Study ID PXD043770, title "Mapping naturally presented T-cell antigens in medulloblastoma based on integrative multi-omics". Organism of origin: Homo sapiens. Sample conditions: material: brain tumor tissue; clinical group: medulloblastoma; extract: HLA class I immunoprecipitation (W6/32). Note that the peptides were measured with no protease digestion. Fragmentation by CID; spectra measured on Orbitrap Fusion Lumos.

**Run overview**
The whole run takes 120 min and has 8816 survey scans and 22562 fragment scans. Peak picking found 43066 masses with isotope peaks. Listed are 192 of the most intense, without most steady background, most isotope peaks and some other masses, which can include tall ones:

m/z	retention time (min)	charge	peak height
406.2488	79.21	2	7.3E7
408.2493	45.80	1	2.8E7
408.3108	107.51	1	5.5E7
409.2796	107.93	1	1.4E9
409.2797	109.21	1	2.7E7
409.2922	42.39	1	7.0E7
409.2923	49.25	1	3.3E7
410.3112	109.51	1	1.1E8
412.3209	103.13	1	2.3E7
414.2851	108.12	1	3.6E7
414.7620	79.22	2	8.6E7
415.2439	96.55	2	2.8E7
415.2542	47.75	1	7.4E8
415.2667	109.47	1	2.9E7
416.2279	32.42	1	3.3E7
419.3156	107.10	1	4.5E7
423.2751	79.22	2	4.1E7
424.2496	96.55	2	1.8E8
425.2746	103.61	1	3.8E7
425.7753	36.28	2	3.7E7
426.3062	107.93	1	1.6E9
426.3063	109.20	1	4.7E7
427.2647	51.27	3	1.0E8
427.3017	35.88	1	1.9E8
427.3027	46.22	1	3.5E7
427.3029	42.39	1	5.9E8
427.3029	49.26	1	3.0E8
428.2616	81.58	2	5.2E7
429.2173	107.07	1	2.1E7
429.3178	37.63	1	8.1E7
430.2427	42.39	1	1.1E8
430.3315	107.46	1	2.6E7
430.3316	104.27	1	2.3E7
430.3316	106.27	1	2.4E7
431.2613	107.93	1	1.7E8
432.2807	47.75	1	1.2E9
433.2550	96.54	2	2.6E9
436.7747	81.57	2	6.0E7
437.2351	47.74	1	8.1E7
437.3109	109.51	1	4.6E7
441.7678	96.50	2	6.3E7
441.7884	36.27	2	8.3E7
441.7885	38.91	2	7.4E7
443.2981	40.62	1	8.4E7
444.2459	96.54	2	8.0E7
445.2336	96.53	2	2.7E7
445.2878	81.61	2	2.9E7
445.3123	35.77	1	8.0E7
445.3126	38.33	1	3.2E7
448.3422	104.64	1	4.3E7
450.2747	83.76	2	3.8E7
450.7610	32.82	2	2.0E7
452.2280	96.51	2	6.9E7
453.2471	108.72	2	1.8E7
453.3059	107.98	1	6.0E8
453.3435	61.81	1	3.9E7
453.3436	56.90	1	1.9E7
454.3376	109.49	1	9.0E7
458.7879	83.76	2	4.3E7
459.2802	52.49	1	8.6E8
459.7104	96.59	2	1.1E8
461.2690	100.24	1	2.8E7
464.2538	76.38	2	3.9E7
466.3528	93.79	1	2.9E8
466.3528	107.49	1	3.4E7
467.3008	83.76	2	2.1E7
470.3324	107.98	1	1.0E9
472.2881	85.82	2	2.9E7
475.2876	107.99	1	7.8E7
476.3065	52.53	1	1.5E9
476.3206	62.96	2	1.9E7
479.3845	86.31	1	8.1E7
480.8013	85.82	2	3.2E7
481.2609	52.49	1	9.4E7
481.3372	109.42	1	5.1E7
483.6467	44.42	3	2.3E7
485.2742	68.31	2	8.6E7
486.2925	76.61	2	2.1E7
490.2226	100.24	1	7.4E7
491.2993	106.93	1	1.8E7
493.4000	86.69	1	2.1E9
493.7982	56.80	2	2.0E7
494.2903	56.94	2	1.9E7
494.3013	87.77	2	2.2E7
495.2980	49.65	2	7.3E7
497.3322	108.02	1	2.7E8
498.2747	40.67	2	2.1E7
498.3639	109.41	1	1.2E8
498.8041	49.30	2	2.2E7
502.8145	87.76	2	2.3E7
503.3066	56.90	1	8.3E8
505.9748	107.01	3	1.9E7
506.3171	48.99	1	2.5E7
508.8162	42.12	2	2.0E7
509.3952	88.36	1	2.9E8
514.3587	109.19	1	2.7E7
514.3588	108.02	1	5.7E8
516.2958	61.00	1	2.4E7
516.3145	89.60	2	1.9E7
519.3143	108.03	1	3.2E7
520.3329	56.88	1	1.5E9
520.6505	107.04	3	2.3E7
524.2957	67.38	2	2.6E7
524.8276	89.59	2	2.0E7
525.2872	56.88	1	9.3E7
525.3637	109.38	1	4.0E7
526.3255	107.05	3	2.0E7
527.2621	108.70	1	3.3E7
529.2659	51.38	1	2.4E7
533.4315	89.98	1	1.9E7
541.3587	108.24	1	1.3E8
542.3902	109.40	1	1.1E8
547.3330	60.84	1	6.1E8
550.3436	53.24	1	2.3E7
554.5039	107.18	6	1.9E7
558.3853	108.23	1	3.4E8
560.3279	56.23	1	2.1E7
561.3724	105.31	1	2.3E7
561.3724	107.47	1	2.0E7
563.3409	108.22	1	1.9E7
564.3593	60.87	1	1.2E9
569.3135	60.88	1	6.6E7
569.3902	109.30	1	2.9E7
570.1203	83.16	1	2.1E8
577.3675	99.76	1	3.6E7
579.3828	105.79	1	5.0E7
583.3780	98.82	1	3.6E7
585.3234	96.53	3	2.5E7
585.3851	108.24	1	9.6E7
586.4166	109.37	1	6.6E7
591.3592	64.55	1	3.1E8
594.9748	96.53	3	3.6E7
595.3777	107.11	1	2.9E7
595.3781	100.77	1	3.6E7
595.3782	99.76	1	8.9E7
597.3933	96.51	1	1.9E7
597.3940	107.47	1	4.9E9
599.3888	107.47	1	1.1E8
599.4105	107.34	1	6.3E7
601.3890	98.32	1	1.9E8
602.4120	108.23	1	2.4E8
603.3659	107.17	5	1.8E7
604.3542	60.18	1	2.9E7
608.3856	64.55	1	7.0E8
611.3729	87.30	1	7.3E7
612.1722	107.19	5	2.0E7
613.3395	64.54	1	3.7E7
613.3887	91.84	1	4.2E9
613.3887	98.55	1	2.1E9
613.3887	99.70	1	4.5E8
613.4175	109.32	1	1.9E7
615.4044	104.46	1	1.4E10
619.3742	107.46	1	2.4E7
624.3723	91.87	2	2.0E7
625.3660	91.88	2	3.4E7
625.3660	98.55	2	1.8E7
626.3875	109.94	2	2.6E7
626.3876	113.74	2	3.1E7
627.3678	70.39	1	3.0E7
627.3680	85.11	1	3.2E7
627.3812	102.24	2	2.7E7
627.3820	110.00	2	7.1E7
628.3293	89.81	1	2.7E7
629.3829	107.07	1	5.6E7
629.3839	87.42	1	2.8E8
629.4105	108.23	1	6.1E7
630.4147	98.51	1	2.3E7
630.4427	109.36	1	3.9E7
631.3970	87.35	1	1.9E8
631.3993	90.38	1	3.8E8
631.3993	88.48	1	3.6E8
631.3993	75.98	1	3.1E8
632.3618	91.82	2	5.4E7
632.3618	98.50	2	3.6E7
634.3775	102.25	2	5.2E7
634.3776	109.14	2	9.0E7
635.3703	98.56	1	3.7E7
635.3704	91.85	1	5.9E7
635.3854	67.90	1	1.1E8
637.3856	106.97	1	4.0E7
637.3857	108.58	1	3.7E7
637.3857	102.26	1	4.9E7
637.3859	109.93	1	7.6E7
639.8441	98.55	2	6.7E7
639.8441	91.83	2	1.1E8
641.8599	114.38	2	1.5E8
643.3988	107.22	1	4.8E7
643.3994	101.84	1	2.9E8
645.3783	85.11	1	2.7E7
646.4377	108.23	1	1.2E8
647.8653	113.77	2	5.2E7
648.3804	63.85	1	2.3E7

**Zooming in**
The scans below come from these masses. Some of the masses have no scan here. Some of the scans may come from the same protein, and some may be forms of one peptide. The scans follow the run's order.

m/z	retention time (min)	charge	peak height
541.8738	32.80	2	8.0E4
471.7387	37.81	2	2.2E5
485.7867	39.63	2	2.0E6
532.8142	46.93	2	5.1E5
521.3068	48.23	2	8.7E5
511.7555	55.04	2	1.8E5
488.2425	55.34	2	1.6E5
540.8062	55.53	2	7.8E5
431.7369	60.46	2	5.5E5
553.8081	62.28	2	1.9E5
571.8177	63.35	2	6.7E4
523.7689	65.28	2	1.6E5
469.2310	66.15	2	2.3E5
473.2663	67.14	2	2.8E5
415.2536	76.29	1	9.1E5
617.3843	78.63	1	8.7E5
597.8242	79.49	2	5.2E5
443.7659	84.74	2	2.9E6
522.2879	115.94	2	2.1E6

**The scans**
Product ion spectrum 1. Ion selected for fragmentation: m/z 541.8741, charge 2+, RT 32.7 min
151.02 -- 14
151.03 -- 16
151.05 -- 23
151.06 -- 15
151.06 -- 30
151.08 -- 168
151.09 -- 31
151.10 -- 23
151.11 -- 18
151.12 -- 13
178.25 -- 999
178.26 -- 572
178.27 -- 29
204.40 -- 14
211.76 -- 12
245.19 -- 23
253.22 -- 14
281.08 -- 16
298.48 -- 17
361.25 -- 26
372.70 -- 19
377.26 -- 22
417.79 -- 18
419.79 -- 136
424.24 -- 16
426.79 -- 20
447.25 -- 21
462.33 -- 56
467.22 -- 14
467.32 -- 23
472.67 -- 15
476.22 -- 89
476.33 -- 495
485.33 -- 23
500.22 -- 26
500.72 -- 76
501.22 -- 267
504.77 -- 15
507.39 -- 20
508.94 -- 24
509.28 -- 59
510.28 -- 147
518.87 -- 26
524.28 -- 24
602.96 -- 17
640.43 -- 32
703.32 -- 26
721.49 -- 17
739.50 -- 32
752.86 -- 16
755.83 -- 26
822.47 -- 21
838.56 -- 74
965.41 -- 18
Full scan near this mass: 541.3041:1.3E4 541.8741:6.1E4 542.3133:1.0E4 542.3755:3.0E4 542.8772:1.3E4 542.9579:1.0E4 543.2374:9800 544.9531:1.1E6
Assigned peaks: y2 +LL 245.19 | b5 640.43 | b6 +V 739.50 | b7 +V 838.56 | b7++ 419.79 | b8++ +L 476.33 | b6-H2O++ 361.25 | b8-H2O++ 467.32
Ranked matches:
* RLNKKVVLL - tentative
Source protein: U5 small nuclear ribonucleoprotein 200 kDa helicase (SNRNP200, O75643), if the peptide is right

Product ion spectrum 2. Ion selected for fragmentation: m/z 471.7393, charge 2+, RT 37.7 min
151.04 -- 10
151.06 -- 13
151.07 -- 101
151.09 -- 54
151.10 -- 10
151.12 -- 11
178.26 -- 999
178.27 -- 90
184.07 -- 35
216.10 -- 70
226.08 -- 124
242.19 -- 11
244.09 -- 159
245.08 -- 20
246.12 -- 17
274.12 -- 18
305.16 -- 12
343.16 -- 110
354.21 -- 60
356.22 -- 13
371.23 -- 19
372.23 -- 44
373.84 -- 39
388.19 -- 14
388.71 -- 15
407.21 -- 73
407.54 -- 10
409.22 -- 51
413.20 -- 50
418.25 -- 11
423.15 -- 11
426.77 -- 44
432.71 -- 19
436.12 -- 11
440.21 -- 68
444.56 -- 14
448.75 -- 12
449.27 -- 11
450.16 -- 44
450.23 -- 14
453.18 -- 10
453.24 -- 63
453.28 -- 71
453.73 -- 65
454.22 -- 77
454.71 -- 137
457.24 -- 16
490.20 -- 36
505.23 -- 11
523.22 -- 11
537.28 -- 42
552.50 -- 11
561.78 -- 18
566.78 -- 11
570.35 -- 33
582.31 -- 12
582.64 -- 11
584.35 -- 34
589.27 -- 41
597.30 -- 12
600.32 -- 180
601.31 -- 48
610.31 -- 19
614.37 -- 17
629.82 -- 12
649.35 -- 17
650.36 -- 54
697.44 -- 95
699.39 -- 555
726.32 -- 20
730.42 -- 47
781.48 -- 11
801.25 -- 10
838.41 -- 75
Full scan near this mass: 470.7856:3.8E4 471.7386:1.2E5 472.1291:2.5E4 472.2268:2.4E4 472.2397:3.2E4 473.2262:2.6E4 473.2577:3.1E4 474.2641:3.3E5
Assigned peaks: y3 +HVV 354.21 | y4 +V 453.28 | y5 +M(+15.99) 600.32 | y6 +V 699.39 | b2 +NE 244.09 | b3 +V 343.16 | b4 +M(+15.99) 490.20 | b5 +V 589.27 | b6 +H 726.32 | b7++ +V 413.20 | b2-H2O 226.08 | a2 216.10
Ranked matches:
* NEVM(+15.99)VHVV - confident
Source protein: Integrin beta-1 (ITGB1, P05556)

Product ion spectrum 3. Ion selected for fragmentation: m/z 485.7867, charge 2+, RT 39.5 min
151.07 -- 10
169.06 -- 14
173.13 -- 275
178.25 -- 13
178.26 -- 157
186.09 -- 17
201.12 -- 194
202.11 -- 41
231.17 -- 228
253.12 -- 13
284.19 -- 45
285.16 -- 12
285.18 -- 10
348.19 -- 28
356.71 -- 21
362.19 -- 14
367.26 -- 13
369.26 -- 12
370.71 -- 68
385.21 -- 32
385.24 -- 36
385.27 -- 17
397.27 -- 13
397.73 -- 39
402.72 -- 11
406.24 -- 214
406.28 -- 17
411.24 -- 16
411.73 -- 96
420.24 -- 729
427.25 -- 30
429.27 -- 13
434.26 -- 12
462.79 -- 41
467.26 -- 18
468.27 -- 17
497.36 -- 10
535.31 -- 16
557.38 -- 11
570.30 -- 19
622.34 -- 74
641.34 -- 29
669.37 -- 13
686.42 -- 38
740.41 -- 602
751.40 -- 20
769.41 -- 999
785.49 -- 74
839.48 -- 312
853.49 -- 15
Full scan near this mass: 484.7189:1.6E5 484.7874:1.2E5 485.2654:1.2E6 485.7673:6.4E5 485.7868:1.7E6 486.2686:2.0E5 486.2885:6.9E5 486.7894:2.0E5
Assigned peaks: y2 +VI 231.17 | y5 +RAV 557.38 | y6 +E 686.42 | y7 +V 785.49 | b2 +GQ 186.09 | b3 +V 285.16 | b5 +ER 570.30 | b6 +A 641.34 | b7 +V 740.41 | b7++ 370.71 | b8 +V 839.48 | b8++ 420.24 | b2-NH3 169.06 | b7-NH3++ 362.19 | b8-H2O++ 411.24 | b8-NH3++ 411.73
Ranked matches:
* GQVERAVVI - confident
Source protein: Non-POU domain-containing octamer-binding protein (NONO, Q15233)

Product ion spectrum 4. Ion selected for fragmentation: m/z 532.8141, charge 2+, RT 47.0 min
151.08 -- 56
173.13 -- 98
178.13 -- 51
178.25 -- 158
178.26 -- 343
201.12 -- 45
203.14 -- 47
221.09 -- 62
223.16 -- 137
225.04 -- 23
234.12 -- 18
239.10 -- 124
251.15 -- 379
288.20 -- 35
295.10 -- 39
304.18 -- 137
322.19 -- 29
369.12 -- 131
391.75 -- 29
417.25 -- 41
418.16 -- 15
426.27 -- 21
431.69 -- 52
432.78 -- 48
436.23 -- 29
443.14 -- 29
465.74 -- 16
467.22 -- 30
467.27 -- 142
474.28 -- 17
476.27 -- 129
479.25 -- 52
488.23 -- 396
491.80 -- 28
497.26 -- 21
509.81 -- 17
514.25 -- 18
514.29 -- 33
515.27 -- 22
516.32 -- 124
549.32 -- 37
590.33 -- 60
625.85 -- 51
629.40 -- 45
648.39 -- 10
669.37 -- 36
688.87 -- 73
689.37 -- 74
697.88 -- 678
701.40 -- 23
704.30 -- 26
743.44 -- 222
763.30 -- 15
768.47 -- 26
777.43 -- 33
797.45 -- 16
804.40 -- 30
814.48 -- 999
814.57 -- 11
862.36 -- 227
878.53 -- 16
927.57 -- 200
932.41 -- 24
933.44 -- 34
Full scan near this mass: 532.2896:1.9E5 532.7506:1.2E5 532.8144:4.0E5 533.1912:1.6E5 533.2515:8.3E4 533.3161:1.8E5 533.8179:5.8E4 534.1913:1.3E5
Assigned peaks: y2 +RL 288.20 | y3 +E 417.25 | y4 +V 516.32 | y5 +I 629.40 | y6 +N 743.44 | y7 +A 814.48 | y8 +L 927.57 | b2 +HL 251.15 | b3 +A 322.19 | b4 +N 436.23 | b5 +I 549.32 | b6 +V 648.39 | b7 +E 777.43 | b8++ +R 467.27 | y7-NH3 797.45 | b3-H2O 304.18 | a2 223.16
Ranked matches:
* HLANIVERL - confident
Source protein: E3 ubiquitin-protein ligase TRIM34 (TRIM34, Q9BYJ4)

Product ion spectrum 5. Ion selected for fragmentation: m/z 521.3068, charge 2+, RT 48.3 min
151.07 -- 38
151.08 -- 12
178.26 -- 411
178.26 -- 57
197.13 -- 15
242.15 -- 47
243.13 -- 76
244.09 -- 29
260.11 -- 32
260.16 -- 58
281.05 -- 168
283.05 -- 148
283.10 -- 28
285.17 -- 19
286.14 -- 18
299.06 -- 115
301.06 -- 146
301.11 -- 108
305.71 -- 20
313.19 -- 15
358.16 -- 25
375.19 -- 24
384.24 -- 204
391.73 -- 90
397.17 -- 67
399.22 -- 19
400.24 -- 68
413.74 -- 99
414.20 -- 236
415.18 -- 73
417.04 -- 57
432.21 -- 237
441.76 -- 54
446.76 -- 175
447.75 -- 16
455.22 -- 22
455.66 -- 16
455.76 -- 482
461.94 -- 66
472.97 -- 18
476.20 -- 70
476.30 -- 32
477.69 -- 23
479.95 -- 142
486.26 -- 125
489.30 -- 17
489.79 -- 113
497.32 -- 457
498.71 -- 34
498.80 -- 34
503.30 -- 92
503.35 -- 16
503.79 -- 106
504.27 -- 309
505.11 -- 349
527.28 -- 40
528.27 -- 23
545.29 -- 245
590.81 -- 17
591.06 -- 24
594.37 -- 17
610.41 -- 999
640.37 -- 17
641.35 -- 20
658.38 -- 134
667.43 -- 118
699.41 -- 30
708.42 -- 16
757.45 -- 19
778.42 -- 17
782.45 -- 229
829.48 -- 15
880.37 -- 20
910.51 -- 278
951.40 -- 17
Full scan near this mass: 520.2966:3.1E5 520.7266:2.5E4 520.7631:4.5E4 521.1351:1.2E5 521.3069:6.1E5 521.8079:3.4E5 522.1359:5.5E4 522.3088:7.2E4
Assigned peaks: y2 +QI 260.16 | y3 +D 375.19 | y4 +G 432.21 | y5 +L 545.29 | y6 +L 658.38 | y7 +V 757.45 | b2 +RQ 285.17 | b3 +V 384.24 | b4 +L 497.32 | b5 +L 610.41 | b5++ 305.71 | b6 +G 667.43 | b7 +D 782.45 | b7++ 391.73 | b8 +Q 910.51 | b8++ 455.76 | y2-H2O 242.15 | y2-NH3 243.13 | y3-NH3 358.16 | y4-H2O 414.20 | y4-NH3 415.18 | y5-H2O 527.28 | y5-NH3 528.27 | y6-H2O 640.37 | y6-NH3 641.35 | b8-H2O++ 446.76 | internal DQ 244.09 | internal LGD 286.14 | internal GDQ 301.11
Ranked matches:
* RQVLLGDQI - confident
Source protein: Proteasome subunit beta type-6 (PSMB6, P28072)

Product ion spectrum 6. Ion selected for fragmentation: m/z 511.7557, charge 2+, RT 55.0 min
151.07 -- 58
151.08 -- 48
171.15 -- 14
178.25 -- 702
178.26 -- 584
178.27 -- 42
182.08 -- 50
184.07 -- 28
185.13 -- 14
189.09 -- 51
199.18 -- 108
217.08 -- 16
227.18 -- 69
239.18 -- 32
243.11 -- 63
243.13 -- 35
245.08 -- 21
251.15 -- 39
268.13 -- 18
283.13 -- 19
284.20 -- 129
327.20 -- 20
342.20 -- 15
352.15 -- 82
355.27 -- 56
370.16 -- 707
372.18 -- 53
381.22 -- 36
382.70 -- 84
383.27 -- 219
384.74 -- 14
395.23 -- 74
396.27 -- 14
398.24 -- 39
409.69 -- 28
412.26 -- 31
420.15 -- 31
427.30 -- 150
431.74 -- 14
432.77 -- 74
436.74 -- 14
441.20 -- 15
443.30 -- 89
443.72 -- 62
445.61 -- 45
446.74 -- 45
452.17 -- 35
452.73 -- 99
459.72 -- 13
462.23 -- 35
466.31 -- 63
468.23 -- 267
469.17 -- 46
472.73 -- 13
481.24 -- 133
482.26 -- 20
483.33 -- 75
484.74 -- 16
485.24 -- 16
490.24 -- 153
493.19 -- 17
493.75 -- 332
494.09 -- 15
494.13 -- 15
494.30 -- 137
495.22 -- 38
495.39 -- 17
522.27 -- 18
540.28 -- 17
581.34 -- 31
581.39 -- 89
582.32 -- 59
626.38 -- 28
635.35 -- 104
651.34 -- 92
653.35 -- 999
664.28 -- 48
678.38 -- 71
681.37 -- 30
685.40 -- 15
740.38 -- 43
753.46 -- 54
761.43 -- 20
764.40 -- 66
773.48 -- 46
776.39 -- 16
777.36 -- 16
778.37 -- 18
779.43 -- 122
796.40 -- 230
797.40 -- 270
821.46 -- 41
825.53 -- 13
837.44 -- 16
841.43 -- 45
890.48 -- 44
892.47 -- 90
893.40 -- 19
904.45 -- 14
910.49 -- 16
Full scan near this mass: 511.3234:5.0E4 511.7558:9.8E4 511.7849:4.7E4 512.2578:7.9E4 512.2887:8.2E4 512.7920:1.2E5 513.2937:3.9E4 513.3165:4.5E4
Assigned peaks: y1 +Y 182.08 | y2 +T 283.13 | y3 +S 370.16 | y4 +A 441.20 | y6 +PL 651.34 | b2 +LE 243.13 | b3 +E 372.18 | b5 +PL 582.32 | b6 +A 653.35 | b7 +S 740.38 | b8 +T 841.43 | y3-H2O 352.15
Ranked matches:
* LEEPLASTY - confident
Source protein: Ras GTPase-activating-like protein IQGAP1 (IQGAP1, P46940)

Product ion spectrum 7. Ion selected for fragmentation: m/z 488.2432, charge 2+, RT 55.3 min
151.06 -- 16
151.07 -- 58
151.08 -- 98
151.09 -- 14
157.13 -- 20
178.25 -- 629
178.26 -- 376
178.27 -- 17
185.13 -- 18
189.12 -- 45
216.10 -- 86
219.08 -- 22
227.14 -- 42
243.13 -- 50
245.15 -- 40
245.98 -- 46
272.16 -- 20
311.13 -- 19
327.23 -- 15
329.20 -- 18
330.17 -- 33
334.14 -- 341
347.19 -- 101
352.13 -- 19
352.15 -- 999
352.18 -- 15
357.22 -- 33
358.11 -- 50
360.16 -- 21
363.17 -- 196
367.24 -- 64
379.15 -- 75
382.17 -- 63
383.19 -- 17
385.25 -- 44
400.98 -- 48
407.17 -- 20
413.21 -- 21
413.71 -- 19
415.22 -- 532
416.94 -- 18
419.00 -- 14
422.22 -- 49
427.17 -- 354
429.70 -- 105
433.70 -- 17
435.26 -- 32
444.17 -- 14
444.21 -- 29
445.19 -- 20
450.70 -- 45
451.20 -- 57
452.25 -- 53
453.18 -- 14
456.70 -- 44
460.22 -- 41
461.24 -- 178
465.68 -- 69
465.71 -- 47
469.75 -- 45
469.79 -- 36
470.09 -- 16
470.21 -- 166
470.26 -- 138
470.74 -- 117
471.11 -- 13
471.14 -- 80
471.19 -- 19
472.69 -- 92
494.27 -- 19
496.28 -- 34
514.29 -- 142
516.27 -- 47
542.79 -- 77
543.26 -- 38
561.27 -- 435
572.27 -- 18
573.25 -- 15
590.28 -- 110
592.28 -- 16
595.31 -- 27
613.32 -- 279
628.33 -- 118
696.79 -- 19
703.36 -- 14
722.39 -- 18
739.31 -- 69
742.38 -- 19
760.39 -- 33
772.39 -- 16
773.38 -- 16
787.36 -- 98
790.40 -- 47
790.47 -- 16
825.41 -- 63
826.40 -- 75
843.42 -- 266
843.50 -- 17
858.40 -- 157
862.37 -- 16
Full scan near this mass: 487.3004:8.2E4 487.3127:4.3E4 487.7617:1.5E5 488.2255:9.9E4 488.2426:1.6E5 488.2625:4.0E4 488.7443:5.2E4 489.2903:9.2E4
Assigned peaks: y2 +AV 189.12 | y4 +PE 415.22 | y5 +T 516.27 | y6 +P 613.32 | y7 +F 760.39 | b2 +SQ 216.10 | b3 +F 363.17 | b4 +P 460.22 | b5 +T 561.27 | b7 +PE 787.36 | b8 +A 858.40 | y6-H2O 595.31 | y7-H2O 742.38 | b5-H2O 543.26
Ranked matches:
* SQFPTPEAV - confident
Source protein: Transcription elongation factor SPT6 (SUPT6H, Q7KZ85)
Further peaks fit a co-eluting peptide: ALSIENSQL [z=2] - b2 185.13 | b3 272.16 | y3 347.19 | b4 385.25 | y4 461.24 | b5 514.29 | y5 590.28 | b6 628.33 | y6 703.36 | y7 790.40 | b8 843.42

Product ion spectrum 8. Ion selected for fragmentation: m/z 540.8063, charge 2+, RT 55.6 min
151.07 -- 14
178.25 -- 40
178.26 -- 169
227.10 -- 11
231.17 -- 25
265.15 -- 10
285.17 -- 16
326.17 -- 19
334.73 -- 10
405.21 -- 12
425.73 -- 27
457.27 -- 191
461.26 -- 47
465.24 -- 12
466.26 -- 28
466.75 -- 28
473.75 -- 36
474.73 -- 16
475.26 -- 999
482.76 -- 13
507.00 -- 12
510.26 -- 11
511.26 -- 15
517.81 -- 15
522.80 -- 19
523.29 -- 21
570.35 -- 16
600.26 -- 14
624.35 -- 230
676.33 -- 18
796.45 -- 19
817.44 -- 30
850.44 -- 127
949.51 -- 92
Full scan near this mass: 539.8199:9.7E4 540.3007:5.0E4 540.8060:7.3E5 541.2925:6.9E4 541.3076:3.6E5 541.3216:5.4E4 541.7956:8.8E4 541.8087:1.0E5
Assigned peaks: y2 +VI 231.17 | y4 +PE 457.27 | y5 +L 570.35 | y7 +PE 796.45 | b2 +RQ 285.17 | b4 +PE 511.26 | b5 +L 624.35 | b7 +PE 850.44 | b7++ 425.73 | b8 +V 949.51 | b8++ 475.26 | b8-H2O++ 466.26 | b8-NH3++ 466.75 | internal PE 227.10 | internal PEV 326.17
Ranked matches:
* RQPELPEVI - confident
Source protein: Catenin delta-1 (CTNND1, O60716)

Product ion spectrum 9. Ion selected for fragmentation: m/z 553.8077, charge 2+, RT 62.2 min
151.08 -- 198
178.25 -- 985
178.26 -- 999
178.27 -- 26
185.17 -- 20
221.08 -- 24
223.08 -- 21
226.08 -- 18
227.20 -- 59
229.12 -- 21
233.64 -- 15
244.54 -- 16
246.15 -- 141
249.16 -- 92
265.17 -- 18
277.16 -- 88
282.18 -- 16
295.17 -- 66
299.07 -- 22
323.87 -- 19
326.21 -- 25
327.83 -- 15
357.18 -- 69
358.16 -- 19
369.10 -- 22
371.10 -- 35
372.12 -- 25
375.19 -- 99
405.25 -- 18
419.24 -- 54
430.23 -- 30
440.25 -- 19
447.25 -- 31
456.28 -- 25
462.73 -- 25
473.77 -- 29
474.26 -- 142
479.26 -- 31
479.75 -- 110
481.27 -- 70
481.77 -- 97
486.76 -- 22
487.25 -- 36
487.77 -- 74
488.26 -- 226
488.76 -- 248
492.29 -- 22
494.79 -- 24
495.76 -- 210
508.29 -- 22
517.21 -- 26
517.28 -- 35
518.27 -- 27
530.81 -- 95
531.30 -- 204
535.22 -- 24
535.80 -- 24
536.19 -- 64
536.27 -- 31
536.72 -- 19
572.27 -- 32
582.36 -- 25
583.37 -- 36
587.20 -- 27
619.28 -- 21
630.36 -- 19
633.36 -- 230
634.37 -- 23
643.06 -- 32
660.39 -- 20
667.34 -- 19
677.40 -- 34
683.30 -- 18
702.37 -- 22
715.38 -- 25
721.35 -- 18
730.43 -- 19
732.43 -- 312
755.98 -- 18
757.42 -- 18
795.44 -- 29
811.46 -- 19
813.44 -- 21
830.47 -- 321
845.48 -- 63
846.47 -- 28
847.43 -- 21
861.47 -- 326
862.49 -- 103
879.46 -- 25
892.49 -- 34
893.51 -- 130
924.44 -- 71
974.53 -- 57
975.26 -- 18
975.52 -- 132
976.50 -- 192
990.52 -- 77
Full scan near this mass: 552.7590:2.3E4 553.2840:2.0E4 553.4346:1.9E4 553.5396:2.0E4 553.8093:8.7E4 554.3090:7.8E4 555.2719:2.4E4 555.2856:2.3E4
Assigned peaks: y2 +NL 246.15 | y3 +E 375.19 | y4 +V 474.26 | y6 +DI 702.37 | y7 +K 830.47 | b2 +YL 277.16 | b3 +K 405.25 | b5 +DI 633.36 | b6 +V 732.43 | b7 +E 861.47 | b8 +N 975.52 | b8++ 488.26 | y2-NH3 229.12 | y3-H2O 357.18 | y3-NH3 358.16 | y7-NH3 813.44 | b8-H2O++ 479.26 | b8-NH3++ 479.75 | a2 249.16 | internal KDIV 456.28 | b8++ isotope 488.76
Ranked matches:
* YLKDIVENL - confident
Source protein: HAUS augmin-like complex subunit 3 (HAUS3, Q68CZ6)

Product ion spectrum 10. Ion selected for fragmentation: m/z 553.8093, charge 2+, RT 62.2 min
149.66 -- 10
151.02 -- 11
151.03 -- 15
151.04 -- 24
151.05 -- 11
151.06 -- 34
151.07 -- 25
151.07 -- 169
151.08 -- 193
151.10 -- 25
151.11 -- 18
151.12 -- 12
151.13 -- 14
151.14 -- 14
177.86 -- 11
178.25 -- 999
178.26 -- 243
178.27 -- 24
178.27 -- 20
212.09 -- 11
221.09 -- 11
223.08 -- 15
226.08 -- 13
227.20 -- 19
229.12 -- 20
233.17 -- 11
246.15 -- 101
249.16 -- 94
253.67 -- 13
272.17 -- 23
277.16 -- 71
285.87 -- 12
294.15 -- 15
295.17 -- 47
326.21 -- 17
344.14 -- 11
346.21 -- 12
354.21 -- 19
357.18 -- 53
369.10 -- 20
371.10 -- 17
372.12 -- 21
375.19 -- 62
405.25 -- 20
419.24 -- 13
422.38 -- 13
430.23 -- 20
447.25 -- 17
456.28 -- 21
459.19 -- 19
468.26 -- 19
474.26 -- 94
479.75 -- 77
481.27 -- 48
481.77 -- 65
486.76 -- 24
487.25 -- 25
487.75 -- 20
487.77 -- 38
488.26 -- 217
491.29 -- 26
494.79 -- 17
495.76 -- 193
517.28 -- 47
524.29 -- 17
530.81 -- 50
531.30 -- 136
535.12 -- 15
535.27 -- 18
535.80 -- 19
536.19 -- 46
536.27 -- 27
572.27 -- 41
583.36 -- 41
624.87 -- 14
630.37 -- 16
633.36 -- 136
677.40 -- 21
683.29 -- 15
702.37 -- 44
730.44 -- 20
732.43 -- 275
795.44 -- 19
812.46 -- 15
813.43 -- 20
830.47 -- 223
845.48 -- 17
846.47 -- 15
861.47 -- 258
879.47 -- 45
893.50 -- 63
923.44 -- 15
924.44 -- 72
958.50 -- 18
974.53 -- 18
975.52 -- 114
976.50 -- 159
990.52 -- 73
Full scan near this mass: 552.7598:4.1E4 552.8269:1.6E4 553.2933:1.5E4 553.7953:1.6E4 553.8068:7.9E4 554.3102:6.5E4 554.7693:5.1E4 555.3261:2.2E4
The same precursor as scan 9 and at about the same time. Shared peaks include scan 9's b7, b8, b8++, y2, y3, y4, y6 and y7.
Assigned peaks: y2 +NL 246.15 | y3 +E 375.19 | y4 +V 474.26 | y6 +DI 702.37 | y7 +K 830.47 | b2 +YL 277.16 | b3 +K 405.25 | b5 +DI 633.36 | b6 +V 732.43 | b7 +E 861.47 | b8 +N 975.52 | b8++ 488.26 | y2-NH3 229.12 | y3-H2O 357.18 | y7-H2O 812.46 | y7-NH3 813.43 | b8-NH3 958.50 | b8-NH3++ 479.75 | a2 249.16 | internal KDIV 456.28
Ranked matches:
* YLKDIVENL - confident
Source protein: HAUS augmin-like complex subunit 3 (HAUS3, Q68CZ6)

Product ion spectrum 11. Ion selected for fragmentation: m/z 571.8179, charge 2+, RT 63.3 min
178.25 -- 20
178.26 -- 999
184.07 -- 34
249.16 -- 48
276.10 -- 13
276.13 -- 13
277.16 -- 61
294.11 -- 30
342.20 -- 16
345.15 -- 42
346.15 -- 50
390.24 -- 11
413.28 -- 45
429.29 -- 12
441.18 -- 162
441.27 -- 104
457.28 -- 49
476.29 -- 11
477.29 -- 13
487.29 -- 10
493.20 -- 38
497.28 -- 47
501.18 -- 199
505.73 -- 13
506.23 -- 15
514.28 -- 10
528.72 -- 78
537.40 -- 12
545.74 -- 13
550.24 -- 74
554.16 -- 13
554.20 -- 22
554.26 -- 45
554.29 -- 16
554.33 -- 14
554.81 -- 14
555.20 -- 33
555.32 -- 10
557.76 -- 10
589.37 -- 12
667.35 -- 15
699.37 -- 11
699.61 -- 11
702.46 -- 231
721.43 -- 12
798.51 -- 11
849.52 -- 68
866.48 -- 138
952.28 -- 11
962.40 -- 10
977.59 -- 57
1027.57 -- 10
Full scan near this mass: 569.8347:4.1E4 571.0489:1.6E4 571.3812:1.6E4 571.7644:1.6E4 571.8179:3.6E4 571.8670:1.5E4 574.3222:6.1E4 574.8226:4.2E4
Assigned peaks: y2 +QM(+15.99) 294.11 | y3 +F 441.18 | y4 +I 554.26 | y5 +L 667.35 | y7 +AK 866.48 | b2 +YL 277.16 | b4 +AK 476.29 | b5 +L 589.37 | b6 +I 702.46 | b7 +F 849.52 | b8 +Q 977.59 | y2-H2O 276.10 | a2 249.16
Ranked matches:
* YLAKLIFQM(+15.99) - confident
Source protein: Ras GTPase-activating-like protein IQGAP1 (IQGAP1, P46940) (or a close relative)

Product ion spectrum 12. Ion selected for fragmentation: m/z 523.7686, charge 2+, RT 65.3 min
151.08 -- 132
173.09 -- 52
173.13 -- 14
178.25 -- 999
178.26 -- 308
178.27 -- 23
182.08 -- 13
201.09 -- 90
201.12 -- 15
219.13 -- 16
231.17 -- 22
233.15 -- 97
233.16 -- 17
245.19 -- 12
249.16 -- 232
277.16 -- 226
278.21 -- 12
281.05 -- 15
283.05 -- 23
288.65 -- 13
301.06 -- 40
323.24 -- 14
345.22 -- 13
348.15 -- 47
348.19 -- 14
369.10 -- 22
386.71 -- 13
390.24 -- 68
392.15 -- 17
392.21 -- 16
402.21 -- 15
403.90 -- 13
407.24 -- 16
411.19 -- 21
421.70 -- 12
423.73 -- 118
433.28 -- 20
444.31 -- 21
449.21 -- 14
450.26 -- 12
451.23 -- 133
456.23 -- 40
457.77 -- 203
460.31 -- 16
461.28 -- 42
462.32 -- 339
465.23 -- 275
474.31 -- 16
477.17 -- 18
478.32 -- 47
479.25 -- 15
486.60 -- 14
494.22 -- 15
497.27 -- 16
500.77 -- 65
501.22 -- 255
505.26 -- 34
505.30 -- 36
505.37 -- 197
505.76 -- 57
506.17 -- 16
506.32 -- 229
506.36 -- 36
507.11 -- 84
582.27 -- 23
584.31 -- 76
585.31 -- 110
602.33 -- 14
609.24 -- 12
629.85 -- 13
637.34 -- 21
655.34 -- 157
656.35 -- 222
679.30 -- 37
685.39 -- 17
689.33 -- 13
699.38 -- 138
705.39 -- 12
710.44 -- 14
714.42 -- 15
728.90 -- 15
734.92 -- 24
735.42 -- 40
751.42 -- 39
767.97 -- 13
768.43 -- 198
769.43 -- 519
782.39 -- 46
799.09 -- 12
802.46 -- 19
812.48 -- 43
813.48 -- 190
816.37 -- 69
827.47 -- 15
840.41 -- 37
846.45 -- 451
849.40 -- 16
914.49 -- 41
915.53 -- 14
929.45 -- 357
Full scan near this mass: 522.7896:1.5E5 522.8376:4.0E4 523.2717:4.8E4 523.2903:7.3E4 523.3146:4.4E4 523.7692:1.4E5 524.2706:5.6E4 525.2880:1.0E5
Assigned peaks: y2 +LV 231.17 | y5 +HSF 602.33 | y6 +P 699.38 | y7 +F 846.45 | y7++ 423.73 | b2 +AE 201.09 | b3 +F 348.15 | b5 +PH 582.27 | b7 +SF 816.37 | b8 +L 929.45 | b8++ 465.23 | b8-H2O++ 456.23 | a2 173.09 | internal SFL 348.19
Ranked matches:
* AEFPHSFLV - confident
Source protein: FYVE, RhoGEF and PH domain-containing protein 2 (FGD2, Q7Z6J4)

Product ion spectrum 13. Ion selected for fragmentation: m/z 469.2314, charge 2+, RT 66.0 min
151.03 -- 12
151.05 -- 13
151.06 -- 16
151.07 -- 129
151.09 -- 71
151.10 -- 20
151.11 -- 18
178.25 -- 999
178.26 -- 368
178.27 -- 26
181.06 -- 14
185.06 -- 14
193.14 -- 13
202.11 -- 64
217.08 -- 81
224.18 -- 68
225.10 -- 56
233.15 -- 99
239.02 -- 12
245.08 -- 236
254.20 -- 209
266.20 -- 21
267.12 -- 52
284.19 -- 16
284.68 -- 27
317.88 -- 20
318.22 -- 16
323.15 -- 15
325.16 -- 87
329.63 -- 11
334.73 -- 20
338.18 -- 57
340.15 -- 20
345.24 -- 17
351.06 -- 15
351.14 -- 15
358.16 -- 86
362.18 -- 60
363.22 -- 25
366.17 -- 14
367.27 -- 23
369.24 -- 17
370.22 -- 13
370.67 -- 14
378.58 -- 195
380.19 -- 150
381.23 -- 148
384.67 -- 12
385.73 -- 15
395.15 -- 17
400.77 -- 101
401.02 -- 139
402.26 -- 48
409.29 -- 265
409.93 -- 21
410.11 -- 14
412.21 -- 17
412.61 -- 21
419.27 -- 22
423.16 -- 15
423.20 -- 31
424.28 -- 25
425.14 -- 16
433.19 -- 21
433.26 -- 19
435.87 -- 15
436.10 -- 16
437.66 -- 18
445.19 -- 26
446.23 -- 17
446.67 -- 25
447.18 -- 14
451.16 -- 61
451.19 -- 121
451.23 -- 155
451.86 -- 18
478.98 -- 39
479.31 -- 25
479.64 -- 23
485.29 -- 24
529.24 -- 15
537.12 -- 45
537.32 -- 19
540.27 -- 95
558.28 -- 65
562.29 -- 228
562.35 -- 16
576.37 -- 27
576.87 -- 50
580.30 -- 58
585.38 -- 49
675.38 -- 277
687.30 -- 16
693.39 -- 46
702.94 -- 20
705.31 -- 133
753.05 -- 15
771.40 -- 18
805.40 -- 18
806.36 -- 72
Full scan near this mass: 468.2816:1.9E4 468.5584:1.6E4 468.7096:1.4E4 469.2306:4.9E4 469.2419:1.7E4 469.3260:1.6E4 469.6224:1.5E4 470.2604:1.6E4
Assigned peaks: y2 +TL 233.15 | y3 +M(+15.99) 380.19 | y5 +SI 580.30 | y6 +I 693.39 | b2 +DE 245.08 | b3 +I 358.16 | b4 +S 445.19 | b5 +I 558.28 | b6 +M(+15.99) 705.31 | b7 +T 806.36 | y3-H2O 362.18 | y5-H2O 562.29 | y6-H2O 675.38 | b3-H2O 340.15 | b5-H2O 540.27 | b6-H2O 687.30 | a2 217.08
Ranked matches:
* DEISIM(+15.99)TL - confident
Source protein: FHF complex subunit HOOK interacting protein 2A (FHIP2A, Q5W0V3)

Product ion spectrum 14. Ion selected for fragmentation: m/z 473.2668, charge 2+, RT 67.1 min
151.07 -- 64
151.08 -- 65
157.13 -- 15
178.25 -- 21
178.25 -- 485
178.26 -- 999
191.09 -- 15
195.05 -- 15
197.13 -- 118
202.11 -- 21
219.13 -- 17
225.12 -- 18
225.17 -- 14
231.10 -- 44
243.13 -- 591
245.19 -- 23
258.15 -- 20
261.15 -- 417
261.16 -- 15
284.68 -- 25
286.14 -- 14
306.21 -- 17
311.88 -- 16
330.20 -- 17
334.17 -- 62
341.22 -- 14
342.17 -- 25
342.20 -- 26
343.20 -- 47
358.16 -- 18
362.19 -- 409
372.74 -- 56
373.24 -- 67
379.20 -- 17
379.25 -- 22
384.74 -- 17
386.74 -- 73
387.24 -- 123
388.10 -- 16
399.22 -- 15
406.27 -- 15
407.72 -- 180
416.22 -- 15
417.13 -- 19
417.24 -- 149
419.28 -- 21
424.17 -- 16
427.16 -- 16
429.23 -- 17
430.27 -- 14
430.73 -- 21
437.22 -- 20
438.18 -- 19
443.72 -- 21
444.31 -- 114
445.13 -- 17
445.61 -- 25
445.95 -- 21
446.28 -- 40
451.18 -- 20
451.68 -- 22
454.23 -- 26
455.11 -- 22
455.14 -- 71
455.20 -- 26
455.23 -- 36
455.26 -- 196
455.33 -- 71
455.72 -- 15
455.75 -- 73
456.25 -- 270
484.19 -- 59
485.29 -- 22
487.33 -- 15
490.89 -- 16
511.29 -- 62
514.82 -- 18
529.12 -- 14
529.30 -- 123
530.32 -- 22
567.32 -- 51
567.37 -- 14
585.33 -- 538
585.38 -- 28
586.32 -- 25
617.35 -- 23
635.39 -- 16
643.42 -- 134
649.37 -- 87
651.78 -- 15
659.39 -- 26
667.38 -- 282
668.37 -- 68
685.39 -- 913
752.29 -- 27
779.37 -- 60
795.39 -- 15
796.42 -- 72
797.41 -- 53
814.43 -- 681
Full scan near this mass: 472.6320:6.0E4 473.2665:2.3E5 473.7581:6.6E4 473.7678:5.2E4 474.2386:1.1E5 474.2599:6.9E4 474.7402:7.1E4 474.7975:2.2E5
Assigned peaks: y2 +EL 261.15 | y4 +GV 417.24 | y5 +I 530.32 | y6 +S 617.35 | b4 416.22 | b5 +I 529.30 | b6 +G 586.32 | b7 +V 685.39 | b8 +E 814.43 | y2-H2O 243.13 | y3-H2O 342.20 | y4-H2O 399.22 | b2-NH3 225.12 | b5-H2O 511.29 | b7-H2O 667.38 | b8-H2O 796.42 | b8-NH3 797.41 | internal SIG 258.15 | internal GVE 286.14
Ranked matches:
* QLSSIGVEL - confident
Source protein: Transcription elongation factor SPT6 (SUPT6H, Q7KZ85)

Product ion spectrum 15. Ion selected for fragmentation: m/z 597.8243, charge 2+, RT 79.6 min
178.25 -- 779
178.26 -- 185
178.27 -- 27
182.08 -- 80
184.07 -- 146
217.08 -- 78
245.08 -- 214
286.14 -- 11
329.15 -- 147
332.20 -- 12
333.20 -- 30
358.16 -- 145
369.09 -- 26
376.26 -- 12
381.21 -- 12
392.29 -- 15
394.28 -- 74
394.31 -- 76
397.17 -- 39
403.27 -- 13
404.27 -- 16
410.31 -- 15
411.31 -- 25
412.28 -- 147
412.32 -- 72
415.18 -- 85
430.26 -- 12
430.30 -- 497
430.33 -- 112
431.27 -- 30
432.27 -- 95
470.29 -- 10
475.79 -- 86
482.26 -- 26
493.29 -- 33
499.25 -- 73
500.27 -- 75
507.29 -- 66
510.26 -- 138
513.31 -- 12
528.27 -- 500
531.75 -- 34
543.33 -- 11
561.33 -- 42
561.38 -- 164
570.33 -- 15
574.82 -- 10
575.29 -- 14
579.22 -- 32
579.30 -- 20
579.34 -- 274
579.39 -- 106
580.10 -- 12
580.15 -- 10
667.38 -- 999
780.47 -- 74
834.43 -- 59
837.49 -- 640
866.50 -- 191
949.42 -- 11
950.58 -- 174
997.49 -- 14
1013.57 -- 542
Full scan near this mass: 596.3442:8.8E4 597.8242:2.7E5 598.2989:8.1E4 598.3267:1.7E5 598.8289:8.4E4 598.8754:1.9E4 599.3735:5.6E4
Assigned peaks: y1 +Y 182.08 | y2 +F 329.15 | y4 +KI 570.33 | y5 +P 667.38 | y6 +L 780.47 | y7 +G 837.49 | y8 +I 950.58 | y8++ 475.79 | b2 +DE 245.08 | b3 +I 358.16 | b4 +G 415.18 | b5 +L 528.27 | b8 +PKI 866.50 | b9 +F 1013.57 | b9++ 507.29 | b4-H2O 397.17 | b5-H2O 510.26 | a2 217.08 | a5 500.27
Ranked matches:
* DEIGLPKIFY - confident
Source protein: Ras GTPase-activating-like protein IQGAP1 (IQGAP1, P46940)

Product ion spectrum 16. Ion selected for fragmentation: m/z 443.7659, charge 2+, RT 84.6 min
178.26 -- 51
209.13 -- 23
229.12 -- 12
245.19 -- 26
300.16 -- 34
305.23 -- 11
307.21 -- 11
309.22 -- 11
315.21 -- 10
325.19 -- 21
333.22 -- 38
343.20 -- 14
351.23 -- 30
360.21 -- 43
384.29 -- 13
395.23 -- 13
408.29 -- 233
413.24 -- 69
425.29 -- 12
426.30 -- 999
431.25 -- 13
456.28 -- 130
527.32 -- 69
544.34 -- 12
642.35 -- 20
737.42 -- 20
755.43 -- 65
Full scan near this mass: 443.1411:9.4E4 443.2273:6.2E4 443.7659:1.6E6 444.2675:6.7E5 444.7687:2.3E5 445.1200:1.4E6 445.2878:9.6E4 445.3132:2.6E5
Assigned peaks: y2 +LL 245.19 | y3 +D 360.21 | y4 +A 431.25 | y5 +I 544.34 | b4 343.20 | b5 +I 456.28 | b6 +A 527.32 | b7 +D 642.35 | b8 +L 755.43 | y4-H2O 413.24 | b4-H2O 325.19 | b8-H2O 737.42 | internal IAD 300.16
Ranked matches:
* ALSAIADLL - fairly confident
* TLQLALDL - doubtful
Source protein: Catenin delta-1 (CTNND1, O60716)

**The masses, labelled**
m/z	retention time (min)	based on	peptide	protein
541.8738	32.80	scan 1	RLNKKVVLL (uncertain)	SNRNP200, if the peptide is right
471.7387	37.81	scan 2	NEVM(+15.99)VHVV	ITGB1
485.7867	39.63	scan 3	GQVERAVVI	NONO
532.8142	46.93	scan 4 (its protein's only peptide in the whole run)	HLANIVERL	TRIM34 (rests on one peptide)
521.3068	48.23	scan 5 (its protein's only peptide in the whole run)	RQVLLGDQI	PSMB6 (rests on one peptide)
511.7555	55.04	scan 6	LEEPLASTY	IQGAP1
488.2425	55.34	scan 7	SQFPTPEAV	SUPT6H
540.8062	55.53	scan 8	RQPELPEVI	CTNND1
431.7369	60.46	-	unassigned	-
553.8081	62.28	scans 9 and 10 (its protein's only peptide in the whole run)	YLKDIVENL	HAUS3 (rests on one peptide)
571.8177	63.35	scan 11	YLAKLIFQM(+15.99)	IQGAP1 (or a close relative)
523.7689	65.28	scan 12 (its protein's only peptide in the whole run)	AEFPHSFLV	FGD2 (rests on one peptide)
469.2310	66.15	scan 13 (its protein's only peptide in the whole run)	DEISIM(+15.99)TL	FHIP2A (rests on one peptide)
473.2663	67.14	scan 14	QLSSIGVEL	SUPT6H
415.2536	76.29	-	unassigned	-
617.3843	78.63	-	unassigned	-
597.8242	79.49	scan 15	DEIGLPKIFY	IQGAP1
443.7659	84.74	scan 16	ALSAIADLL	CTNND1
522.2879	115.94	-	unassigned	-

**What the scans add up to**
- Scans 6, 11 and 15: 3 peptides of Ras GTPase-activating-like protein IQGAP1 (IQGAP1, P46940). These scans cover residues 124-133, 250-258 and 985-993 of its 1657 residues. 1 of the peptides could also come from a close relative.
- Scans 7 and 14: 2 peptides of Transcription elongation factor SPT6 (SUPT6H, Q7KZ85). These scans cover residues 576-584 and 876-884 of its 1726 residues.
- Scans 8 and 16: 2 peptides of Catenin delta-1 (CTNND1, O60716). These scans cover residues 364-372 and 711-719 of its 968 residues.